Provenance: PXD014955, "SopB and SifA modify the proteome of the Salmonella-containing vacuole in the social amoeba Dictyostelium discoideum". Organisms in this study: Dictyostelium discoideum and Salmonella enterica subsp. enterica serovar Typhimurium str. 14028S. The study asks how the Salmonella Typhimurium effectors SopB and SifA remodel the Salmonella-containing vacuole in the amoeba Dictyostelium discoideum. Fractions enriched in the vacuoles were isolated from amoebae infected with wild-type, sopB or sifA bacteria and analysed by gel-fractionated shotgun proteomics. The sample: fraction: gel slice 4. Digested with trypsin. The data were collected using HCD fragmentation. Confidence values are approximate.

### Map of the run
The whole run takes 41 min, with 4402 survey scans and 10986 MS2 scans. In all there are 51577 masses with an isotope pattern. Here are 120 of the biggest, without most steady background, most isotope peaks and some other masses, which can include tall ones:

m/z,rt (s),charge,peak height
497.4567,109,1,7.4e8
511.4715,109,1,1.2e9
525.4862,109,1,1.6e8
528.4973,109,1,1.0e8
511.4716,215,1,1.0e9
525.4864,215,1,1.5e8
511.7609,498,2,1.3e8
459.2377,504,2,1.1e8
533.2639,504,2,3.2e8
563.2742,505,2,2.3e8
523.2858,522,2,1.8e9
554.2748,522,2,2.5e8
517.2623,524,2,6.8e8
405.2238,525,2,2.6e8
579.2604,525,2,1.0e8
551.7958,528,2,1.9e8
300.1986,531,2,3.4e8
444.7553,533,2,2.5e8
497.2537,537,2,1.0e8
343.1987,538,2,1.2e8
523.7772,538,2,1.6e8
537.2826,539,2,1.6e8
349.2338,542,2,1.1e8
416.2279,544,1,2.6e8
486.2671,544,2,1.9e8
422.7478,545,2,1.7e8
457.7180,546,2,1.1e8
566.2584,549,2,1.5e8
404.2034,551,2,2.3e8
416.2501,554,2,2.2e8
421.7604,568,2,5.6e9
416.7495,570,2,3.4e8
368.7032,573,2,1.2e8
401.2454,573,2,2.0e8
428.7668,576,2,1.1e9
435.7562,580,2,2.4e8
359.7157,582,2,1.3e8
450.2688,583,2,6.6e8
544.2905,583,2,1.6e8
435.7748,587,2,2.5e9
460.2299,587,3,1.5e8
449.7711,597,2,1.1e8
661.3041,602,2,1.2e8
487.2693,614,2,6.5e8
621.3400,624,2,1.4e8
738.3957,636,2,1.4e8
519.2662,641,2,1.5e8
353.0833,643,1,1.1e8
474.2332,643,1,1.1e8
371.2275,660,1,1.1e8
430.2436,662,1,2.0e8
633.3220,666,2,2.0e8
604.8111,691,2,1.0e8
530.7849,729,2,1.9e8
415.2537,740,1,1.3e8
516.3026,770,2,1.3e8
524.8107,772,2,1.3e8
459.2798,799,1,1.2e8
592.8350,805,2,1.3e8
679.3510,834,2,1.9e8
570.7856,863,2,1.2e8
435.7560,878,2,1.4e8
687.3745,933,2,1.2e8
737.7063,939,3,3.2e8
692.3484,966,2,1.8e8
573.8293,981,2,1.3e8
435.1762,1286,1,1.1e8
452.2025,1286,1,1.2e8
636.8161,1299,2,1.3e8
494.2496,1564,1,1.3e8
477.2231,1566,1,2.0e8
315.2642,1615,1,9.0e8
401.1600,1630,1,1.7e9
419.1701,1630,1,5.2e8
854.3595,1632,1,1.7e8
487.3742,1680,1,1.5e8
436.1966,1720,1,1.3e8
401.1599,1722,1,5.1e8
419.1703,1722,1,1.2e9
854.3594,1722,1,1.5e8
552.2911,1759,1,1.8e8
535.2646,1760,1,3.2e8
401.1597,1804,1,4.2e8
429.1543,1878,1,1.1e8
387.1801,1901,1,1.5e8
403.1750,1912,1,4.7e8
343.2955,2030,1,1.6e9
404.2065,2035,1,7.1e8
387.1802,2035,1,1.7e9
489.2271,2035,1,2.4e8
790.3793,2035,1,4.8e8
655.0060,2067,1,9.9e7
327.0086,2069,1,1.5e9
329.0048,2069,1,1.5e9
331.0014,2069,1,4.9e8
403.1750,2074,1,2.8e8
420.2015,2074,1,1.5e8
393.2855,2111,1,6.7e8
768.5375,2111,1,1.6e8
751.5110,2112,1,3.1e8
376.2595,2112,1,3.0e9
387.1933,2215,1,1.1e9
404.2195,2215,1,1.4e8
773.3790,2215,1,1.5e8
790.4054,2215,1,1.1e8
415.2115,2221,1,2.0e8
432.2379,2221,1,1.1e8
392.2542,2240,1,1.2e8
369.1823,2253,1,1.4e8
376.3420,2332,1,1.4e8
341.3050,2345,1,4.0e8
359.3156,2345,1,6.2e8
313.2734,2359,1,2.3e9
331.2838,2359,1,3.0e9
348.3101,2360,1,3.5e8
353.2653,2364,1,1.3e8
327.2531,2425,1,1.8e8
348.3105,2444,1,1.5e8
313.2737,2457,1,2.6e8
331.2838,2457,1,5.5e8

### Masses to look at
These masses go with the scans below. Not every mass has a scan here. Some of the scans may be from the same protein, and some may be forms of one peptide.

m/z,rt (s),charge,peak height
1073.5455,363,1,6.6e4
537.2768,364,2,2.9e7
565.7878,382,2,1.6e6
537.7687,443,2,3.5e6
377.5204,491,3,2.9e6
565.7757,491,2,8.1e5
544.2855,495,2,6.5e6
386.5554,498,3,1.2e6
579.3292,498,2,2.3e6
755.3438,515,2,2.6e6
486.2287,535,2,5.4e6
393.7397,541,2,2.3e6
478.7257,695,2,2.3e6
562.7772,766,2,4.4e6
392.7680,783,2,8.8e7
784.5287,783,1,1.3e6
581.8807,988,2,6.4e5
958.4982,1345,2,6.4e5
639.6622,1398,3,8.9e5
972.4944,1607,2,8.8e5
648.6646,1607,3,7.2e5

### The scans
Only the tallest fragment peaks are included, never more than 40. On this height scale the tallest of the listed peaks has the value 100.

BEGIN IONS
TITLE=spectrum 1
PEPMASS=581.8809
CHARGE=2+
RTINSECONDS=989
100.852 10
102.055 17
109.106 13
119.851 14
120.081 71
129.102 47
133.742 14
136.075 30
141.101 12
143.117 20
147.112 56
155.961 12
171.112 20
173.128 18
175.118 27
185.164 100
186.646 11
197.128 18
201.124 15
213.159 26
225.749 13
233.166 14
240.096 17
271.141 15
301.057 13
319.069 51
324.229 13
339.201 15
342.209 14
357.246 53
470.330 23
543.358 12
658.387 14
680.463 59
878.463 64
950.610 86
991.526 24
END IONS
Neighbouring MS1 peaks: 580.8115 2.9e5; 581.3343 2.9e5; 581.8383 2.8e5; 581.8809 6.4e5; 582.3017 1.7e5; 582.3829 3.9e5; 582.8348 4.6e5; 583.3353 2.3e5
Leading candidate: LVGNVPILPLK
Match confidence: highly likely, 85%
Alternative assignments: nothing close
Source protein: Actin-related protein 2/3 complex subunit 3 (arcC, O96624)
Identified fragments:
* 129.102 = y1-18
* 147.112 = y1
* 185.164 = a2
* 213.159 = b2
* 271.141 = internal-VGN
* 324.229 = internal-PIL
* 357.246 = y3
* 470.330 = y4
* 680.463 = y6
* 950.610 = y9

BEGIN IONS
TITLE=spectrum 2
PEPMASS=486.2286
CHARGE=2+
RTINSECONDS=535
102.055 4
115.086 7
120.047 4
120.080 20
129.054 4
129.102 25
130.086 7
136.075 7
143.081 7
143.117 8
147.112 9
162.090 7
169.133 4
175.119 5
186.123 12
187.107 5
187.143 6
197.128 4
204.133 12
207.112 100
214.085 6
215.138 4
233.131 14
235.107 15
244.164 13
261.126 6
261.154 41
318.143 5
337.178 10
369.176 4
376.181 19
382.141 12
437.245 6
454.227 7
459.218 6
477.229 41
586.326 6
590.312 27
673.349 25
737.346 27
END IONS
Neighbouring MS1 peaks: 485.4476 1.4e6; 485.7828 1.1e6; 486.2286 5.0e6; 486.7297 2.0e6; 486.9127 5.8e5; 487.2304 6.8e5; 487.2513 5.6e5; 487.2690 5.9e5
Leading candidate: SFM(+15.99)ITD(+57.02)GK
Match confidence: more likely than not, 70%
Alternative assignments: nothing close
Source protein: Major vault protein beta (mvpB, P54659) (or a close relative), if the peptide is right
Identified fragments:
* 120.080 = immonium F
* 129.102 = y1-18
* 130.086 = y1-17
* 147.112 = y1
* 186.123 = y2-18
* 187.107 = y2-17
* 187.143 = internal-IT-28
* 197.128 = internal-IT-18
* 204.133 = y2
* 207.112 = a2
* 215.138 = internal-IT
* 233.131 = internal-M(+15.99)I-28
* 235.107 = b2
* 261.126 = internal-M(+15.99)I
* 318.143 = b3-64
* 337.178 = y6-64(2+)
* 369.176 = y6(2+)
* 376.181 = y3
* 382.141 = b3
* 454.227 = precursor-64(2+)
* 459.218 = y4-18
* 477.229 = y4
* 590.312 = y5
* 673.349 = y6-64
* 737.346 = y6

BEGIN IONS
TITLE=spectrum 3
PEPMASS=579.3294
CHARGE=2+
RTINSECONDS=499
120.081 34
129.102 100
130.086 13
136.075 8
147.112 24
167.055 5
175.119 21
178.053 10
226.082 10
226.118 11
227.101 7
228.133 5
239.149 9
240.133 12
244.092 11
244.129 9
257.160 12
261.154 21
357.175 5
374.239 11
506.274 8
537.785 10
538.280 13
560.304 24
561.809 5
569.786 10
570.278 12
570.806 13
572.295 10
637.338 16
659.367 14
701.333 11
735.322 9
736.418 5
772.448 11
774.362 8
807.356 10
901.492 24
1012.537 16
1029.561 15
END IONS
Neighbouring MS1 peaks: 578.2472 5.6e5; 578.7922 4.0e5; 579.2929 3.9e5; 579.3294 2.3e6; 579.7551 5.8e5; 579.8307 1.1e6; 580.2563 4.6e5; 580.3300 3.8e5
Leading candidate: KQELVGELNK
Match confidence: almost certain, 99%
Alternative assignments: nothing close
Source protein: Eukaryotic translation initiation factor 3 subunit E (eif3E, Q54CC5)
Identified fragments:
* 129.102 = y1-18
* 130.086 = y1-17
* 147.112 = y1
* 228.133 = internal-LN
* 239.149 = b2-18
* 240.133 = b2-17
* 244.129 = y2-17
* 257.160 = b2
* 261.154 = y2
* 357.175 = internal-ELN
* 374.239 = y3
* 506.274 = b9(2+)
* 560.304 = y5
* 570.806 = precursor-17(2+)
* 659.367 = y6
* 772.448 = y7
* 901.492 = y8
* 1012.537 = y9-17
* 1029.561 = y9

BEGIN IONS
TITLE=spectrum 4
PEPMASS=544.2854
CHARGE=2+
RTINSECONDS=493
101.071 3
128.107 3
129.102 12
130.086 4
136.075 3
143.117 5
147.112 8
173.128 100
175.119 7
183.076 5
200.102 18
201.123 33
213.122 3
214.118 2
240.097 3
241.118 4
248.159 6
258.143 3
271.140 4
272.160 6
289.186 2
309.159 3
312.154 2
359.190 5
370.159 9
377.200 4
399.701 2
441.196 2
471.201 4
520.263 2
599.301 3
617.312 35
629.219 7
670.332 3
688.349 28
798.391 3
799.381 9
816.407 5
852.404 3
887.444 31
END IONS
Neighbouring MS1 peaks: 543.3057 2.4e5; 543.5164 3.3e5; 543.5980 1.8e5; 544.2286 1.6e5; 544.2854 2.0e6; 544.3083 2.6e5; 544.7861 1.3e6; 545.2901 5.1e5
Leading candidate: SIAQAPE(+14.02)ETK
Match confidence: highly likely, 90%
Alternative assignments: nothing close
Source protein: Major vault protein beta (mvpB, P54659)
Identified fragments:
* 101.071 = immonium Q
* 129.102 = y1-18
* 130.086 = y1-17
* 147.112 = y1
* 173.128 = a2
* 200.102 = internal-AQ
* 201.123 = b2
* 213.122 = internal-PE(+14.02)-28
* 241.118 = internal-PE(+14.02)
* 248.159 = y2
* 271.140 = internal-AQA
* 272.160 = b3
* 309.159 = y5(2+)
* 312.154 = internal-APE(+14.02)
* 359.190 = y3-18
* 370.159 = internal-PE(+14.02)E
* 377.200 = y3
* 399.701 = y7-18(2+)
* 441.196 = internal-APE(+14.02)E
* 520.263 = y4
* 599.301 = y5-18
* 617.312 = y5
* 670.332 = y6-18
* 688.349 = y6
* 798.391 = y7-18
* 799.381 = y7-17
* 816.407 = y7
* 887.444 = y8

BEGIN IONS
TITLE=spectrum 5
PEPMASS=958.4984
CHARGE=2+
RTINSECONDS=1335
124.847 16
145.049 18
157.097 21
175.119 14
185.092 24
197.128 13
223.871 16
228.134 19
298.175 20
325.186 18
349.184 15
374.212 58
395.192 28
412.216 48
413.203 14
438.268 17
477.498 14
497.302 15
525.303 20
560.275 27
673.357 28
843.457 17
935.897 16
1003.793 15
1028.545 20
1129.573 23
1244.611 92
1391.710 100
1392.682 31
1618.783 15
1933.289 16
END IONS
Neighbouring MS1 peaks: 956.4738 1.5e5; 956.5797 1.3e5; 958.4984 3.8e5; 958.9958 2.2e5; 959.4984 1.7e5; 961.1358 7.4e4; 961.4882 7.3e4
Leading candidate: SPLNLFDTANGLIADAQR
Match confidence: almost certain, 99%
Alternative assignments: nothing close
Source protein: Major vault protein beta (mvpB, P54659)
Identified fragments:
* 157.097 = a2
* 175.119 = y1
* 185.092 = b2
* 228.134 = internal-LN
* 298.175 = b3
* 325.186 = internal-PLN
* 374.212 = y3
* 395.192 = b4-17
* 412.216 = b4
* 438.268 = internal-PLNL
* 497.302 = a5
* 525.303 = b5
* 560.275 = y5
* 673.357 = y6
* 843.457 = y8
* 1028.545 = y10
* 1244.611 = y12
* 1391.710 = y13

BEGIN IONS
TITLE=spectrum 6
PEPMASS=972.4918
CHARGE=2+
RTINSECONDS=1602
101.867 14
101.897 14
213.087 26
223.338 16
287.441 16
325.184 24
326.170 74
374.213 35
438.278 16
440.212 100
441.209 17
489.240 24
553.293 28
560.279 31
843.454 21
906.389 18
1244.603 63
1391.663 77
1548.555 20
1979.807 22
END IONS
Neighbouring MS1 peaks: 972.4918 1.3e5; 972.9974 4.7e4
Relative to scan 5, the neutral mass is about 27.99 Da heavier. Recurring here: scan 5's y3, y5 and y12. Moved by the same mass: scan 5's b3 to 326.170, b4 to 440.212, b5 to 553.293.
Leading candidate: (+27.99)-SPLNLFDTANGLIADAQR
Match confidence: highly likely, 85%
Alternative assignments: S(+27.99)PLNLFDTANGLIADAQR - less likely, 5%
Source protein: Major vault protein beta (mvpB, P54659)
Identified fragments (top candidate):
* 213.087 = b2
* 325.184 = internal-PLN
* 326.170 = b3
* 374.213 = y3
* 440.212 = b4
* 489.240 = y4
* 553.293 = b5
* 560.279 = y5
* 1244.603 = y12

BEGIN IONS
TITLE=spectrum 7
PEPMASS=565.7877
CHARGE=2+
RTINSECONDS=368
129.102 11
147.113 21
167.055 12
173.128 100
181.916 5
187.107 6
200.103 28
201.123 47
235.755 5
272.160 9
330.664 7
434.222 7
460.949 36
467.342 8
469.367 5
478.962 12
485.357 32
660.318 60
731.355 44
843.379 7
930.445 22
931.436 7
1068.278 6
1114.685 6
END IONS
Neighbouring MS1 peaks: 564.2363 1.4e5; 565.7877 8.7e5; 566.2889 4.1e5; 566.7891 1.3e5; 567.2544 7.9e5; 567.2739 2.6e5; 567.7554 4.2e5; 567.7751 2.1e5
Against scan 4, this peptide measures about 43.00 Da heavier. The peaks in common include scan 4's b2, b3 and y1. Moved by the same mass, divided by the ion's charge: that scan's y5 to 660.318, y5(2+) to 330.664, y6 to 731.355, y8 to 930.445.
Leading candidate: SIAQAPEE(+57.02)TK
Match confidence: more likely than not, 65%
Alternative assignments: SIAQAPE(+57.02)ETK - less likely, 5%
Source protein: Major vault protein beta (mvpB, P54659), if the peptide is right
Identified fragments (top candidate):
* 129.102 = y1-18
* 147.113 = y1
* 173.128 = a2
* 200.103 = internal-AQ
* 201.123 = b2
* 272.160 = b3
* 330.664 = y5(2+)
* 434.222 = y3
* 660.318 = y5
* 731.355 = y6
* 930.445 = y8

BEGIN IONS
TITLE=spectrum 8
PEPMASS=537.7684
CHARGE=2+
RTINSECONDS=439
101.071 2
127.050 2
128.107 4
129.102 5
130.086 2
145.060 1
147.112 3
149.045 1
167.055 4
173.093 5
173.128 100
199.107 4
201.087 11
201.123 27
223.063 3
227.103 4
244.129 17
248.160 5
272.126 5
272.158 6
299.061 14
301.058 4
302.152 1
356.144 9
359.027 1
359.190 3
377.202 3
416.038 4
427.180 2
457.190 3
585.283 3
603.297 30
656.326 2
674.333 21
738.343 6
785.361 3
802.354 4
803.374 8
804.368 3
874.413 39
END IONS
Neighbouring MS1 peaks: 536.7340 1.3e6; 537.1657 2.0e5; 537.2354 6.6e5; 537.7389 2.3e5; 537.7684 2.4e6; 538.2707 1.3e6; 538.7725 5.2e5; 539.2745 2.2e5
Compared with scan 4, the neutral mass is about 13.03 Da lighter. The peaks in common include scan 4's b2, b3, y1, y2 and y3. Shifted by that mass: scan 4's y7 to 803.374, y8 to 874.413.
Leading candidate: SIAQ(+0.98)APEETK
Match confidence: almost certain, 99%
Alternative assignments: nothing close
Source protein: Major vault protein beta (mvpB, P54659)
Identified fragments:
* 129.102 = y1-18
* 130.086 = y1-17
* 147.112 = y1
* 173.093 = internal-AQ(+0.98)-28
* 173.128 = a2
* 199.107 = internal-PE-28
* 201.087 = internal-AQ(+0.98)
* 201.123 = b2
* 227.103 = internal-PE
* 248.160 = y2
* 272.158 = b3
* 302.152 = y5(2+)
* 356.144 = internal-PEE
* 359.190 = y3-18
* 377.202 = y3
* 427.180 = internal-Q(+0.98)APE
* 457.190 = internal-PEET
* 585.283 = y5-18
* 603.297 = y5
* 656.326 = y6-18
* 674.333 = y6
* 785.361 = y7-18
* 803.374 = y7
* 874.413 = y8

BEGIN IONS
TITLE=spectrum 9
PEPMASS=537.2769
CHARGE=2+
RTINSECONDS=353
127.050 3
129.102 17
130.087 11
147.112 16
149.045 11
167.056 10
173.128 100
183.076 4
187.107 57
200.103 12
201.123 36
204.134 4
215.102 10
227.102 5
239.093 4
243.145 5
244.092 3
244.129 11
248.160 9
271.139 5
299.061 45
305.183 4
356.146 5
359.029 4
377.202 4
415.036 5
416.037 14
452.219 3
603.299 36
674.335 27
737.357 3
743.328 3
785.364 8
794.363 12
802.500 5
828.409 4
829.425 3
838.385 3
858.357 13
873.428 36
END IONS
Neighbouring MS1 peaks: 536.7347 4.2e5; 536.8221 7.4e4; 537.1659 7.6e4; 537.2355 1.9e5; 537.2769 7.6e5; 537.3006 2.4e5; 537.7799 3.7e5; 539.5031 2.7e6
Relative to scan 8, this peptide measures about 0.98 Da lighter. Recurring here: scan 8's b2, y1, y2, y3, y5 and y6. Shifted by that mass: that scan's y8 to 873.428.
Leading candidate: SIAQAPEETK
Match confidence: almost certain, 99%
Alternative assignments: nothing close
Source protein: Major vault protein beta (mvpB, P54659)
Identified fragments:
* 129.102 = y1-18
* 130.087 = y1-17
* 147.112 = y1
* 173.128 = a2
* 200.103 = internal-AQ
* 201.123 = b2
* 227.102 = internal-PE
* 248.160 = y2
* 271.139 = internal-AQA
* 356.146 = internal-PEE
* 377.202 = y3
* 603.299 = y5
* 674.335 = y6
* 785.364 = y7-17
* 873.428 = y8

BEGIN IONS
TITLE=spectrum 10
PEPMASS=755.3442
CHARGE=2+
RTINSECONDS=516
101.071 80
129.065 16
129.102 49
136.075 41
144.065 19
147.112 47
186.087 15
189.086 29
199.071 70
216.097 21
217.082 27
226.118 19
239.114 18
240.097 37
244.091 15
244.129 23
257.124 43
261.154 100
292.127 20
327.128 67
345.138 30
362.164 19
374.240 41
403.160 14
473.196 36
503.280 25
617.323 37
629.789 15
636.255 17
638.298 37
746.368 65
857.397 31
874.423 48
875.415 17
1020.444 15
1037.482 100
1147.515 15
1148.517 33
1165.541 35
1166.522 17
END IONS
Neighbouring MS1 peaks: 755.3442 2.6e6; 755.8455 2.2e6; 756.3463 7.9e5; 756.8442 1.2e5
Leading candidate: DTQQYQENEINK
Match confidence: almost certain, 99%
Alternative assignments: nothing close
Source protein: Eukaryotic translation initiation factor 3 subunit E (eif3E, Q54CC5)
Identified fragments:
* 101.071 = immonium Q
* 129.102 = y1-18
* 136.075 = immonium Y
* 147.112 = y1
* 189.086 = a2
* 199.071 = b2-18
* 216.097 = internal-EN-28
* 217.082 = b2
* 244.091 = internal-EN
* 244.129 = y2-17
* 257.124 = internal-QQ
* 261.154 = y2
* 292.127 = internal-QY
* 327.128 = b3-18
* 345.138 = b3
* 374.240 = y3
* 473.196 = b4
* 503.280 = y4
* 617.323 = y5
* 636.255 = b5
* 638.298 = y10-18(2+)
* 746.368 = y6
* 857.397 = y7-17
* 874.423 = y7
* 1037.482 = y8
* 1148.517 = y9-17
* 1165.541 = y9

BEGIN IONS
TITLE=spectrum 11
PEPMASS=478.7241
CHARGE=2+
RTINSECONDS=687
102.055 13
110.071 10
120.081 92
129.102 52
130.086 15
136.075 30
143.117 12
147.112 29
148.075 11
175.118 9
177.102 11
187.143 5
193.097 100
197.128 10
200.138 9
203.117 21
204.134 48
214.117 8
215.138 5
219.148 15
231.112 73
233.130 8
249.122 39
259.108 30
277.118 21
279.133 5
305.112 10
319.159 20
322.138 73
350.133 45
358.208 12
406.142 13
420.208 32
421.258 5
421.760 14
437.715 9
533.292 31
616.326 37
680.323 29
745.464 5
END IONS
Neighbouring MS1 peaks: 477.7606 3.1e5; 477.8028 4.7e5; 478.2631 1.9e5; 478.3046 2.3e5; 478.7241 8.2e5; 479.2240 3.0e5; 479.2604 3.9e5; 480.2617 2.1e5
Leading candidate: (+42.01)-SFM(+15.99)ITDGK
Match confidence: more likely than not, 80%
Alternative assignments: nothing close
Source protein: Major vault protein beta (mvpB, P54659) (or a close relative), if the peptide is right
Identified fragments:
* 102.055 = a1
* 120.081 = immonium F
* 129.102 = y1-18
* 130.086 = y1-17
* 147.112 = y1
* 187.143 = internal-IT-28
* 197.128 = internal-IT-18
* 204.134 = y2
* 215.138 = internal-IT
* 249.122 = a2
* 259.108 = b2-18
* 277.118 = b2
* 319.159 = y3
* 406.142 = b3-18
* 420.208 = y4
* 533.292 = y5
* 616.326 = y6-64
* 680.323 = y6

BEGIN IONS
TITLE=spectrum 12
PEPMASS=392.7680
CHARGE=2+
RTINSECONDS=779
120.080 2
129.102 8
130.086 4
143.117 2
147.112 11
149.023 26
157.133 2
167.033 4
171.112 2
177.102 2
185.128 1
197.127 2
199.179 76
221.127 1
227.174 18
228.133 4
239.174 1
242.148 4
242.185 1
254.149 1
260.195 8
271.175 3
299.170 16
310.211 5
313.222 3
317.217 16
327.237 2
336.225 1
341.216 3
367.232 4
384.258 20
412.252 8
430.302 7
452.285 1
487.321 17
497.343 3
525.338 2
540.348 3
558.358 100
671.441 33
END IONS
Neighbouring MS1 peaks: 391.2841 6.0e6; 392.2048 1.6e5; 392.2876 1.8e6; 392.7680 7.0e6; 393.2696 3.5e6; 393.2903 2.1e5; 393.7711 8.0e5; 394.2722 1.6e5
Leading candidate: LLAGLGLK
Match confidence: almost certain, 99%
Alternative assignments: nothing close
Source protein: Major vault protein beta (mvpB, P54659)
Identified fragments:
* 129.102 = y1-18
* 130.086 = y1-17
* 143.117 = internal-GL-28
* 147.112 = y1
* 157.133 = internal-LA-28
* 171.112 = internal-GL
* 185.128 = internal-LA
* 199.179 = a2
* 227.174 = b2
* 228.133 = internal-GLG
* 242.148 = internal-LAG
* 242.185 = y2-18
* 260.195 = y2
* 299.170 = internal-AGLG
* 317.217 = y3
* 336.225 = y7(2+)
* 341.216 = internal-GLGL
* 430.302 = y4
* 487.321 = y5
* 497.343 = a6
* 525.338 = b6
* 558.358 = y6
* 671.441 = y7

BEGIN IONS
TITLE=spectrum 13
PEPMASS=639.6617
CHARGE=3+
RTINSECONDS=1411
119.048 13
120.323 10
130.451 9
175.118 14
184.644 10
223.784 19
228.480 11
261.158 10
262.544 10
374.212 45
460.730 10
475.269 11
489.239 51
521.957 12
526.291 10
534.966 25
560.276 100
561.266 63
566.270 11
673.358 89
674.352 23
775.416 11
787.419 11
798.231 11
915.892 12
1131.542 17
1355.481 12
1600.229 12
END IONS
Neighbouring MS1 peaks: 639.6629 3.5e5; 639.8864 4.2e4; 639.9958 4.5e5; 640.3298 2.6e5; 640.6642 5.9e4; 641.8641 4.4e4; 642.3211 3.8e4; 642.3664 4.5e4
Leading candidate: SPLN(+0.98)LFDTANGLIADAQR
Match confidence: about even, 45%
Alternative assignments: SPLNLFDTAN(+0.98)GLIADAQR - less likely, 35%
Source protein: Major vault protein beta (mvpB, P54659)
Identified fragments (top candidate):
* 175.118 = y1
* 261.158 = internal-LF
* 374.212 = y3
* 489.239 = y4
* 526.291 = b5
* 560.276 = y5
* 673.358 = b6
* 1131.542 = b11

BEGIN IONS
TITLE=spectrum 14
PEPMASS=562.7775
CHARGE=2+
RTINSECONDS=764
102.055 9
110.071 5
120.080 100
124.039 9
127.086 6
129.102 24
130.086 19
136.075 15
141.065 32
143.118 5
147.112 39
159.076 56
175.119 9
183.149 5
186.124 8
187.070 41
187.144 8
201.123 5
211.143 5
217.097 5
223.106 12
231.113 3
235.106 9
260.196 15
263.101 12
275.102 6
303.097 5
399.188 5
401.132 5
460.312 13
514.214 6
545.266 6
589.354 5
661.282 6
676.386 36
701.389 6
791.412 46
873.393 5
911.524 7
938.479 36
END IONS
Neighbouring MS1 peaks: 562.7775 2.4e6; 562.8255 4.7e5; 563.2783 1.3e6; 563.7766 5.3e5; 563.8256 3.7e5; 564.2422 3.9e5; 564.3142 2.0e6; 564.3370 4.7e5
Leading candidate: GEFDSESLIK
Match confidence: almost certain, 99%
Alternative assignments: nothing close
Source protein: Protein disulfide-isomerase 2 (pdi2, Q54EN4)
Identified fragments:
* 102.055 = immonium E
* 120.080 = immonium F
* 129.102 = y1-18
* 130.086 = y1-17
* 147.112 = y1
* 159.076 = a2
* 187.070 = b2
* 201.123 = internal-SL
* 235.106 = internal-FD-28
* 260.196 = y2
* 263.101 = internal-FD
* 460.312 = y4
* 589.354 = y5
* 676.386 = y6
* 791.412 = y7
* 938.479 = y8

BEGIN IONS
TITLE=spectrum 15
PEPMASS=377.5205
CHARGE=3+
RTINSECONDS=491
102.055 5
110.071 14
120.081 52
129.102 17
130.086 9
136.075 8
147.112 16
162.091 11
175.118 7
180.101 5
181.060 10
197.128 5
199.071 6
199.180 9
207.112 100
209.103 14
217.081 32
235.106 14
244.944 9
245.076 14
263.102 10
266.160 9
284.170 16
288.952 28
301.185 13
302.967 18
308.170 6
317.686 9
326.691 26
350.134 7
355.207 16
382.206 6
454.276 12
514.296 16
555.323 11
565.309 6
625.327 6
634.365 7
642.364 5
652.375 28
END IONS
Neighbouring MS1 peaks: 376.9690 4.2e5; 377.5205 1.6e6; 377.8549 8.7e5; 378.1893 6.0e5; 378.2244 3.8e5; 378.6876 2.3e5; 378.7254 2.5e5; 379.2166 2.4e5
Leading candidate: SFDEPTVAHK
Match confidence: almost certain, 99%
Alternative assignments: nothing close
Source protein: Protein disulfide-isomerase 2 (pdi2, Q54EN4)
Identified fragments:
* 102.055 = immonium E
* 110.071 = immonium H
* 120.081 = immonium F
* 129.102 = y1-18
* 130.086 = y1-17
* 147.112 = y1
* 207.112 = a2
* 209.103 = internal-AH
* 217.081 = internal-DE-28
* 235.106 = b2
* 245.076 = internal-DE
* 263.102 = internal-FD
* 266.160 = y2-18
* 284.170 = y2
* 308.170 = internal-VAH
* 317.686 = y6-18(2+)
* 326.691 = y6(2+)
* 350.134 = b3
* 355.207 = y3
* 382.206 = y7-18(2+)
* 454.276 = y4
* 555.323 = y5
* 634.365 = y6-18
* 652.375 = y6

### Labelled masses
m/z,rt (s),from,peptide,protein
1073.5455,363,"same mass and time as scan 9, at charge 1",SIAQAPEETK,mvpB
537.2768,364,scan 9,SIAQAPEETK,mvpB
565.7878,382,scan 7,SIAQAPEE(+57.02)TK (uncertain),"mvpB, if the peptide is right"
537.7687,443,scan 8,SIAQ(+0.98)APEETK,mvpB
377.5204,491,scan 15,SFDEPTVAHK,pdi2
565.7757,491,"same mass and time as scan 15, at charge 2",SFDEPTVAHK,pdi2
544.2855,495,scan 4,SIAQAPE(+14.02)ETK,mvpB
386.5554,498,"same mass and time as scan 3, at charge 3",KQELVGELNK,eif3E
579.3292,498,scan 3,KQELVGELNK,eif3E
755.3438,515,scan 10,DTQQYQENEINK,eif3E
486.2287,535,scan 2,SFM(+15.99)ITD(+57.02)GK (uncertain),"mvpB (or a close relative), if the peptide is right"
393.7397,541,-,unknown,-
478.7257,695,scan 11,(+42.01)-SFM(+15.99)ITDGK (uncertain),"mvpB (or a close relative), if the peptide is right"
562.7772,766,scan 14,GEFDSESLIK,pdi2
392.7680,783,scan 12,LLAGLGLK,mvpB
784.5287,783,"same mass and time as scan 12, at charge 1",LLAGLGLK,mvpB
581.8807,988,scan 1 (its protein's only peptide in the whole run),LVGNVPILPLK,arcC (rests on one peptide)
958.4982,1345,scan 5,SPLNLFDTANGLIADAQR,mvpB
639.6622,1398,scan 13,SPLN(+0.98)LFDTANGLIADAQR (site uncertain),mvpB
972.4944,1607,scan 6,(+27.99)-SPLNLFDTANGLIADAQR (site uncertain),mvpB
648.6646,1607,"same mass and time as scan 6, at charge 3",(+27.99)-SPLNLFDTANGLIADAQR (site uncertain),mvpB

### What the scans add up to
- Scans 3 and 10: 2 peptides of Eukaryotic translation initiation factor 3 subunit E (eif3E, Q54CC5). These scans cover residues 27-38 and 71-80 of its 525 residues.
- Scans 4, 5, 6, 8, 9, 12 and 13: 3 peptides of Major vault protein beta (mvpB, P54659). These scans cover residues 795-804, 807-814 and 823-840 of its 846 residues. Scans 2, 7 and 11 may belong here too.
- Scans 14 and 15: 2 peptides of Protein disulfide-isomerase 2 (pdi2, Q54EN4). These scans cover residues 222-241 of its 513 residues.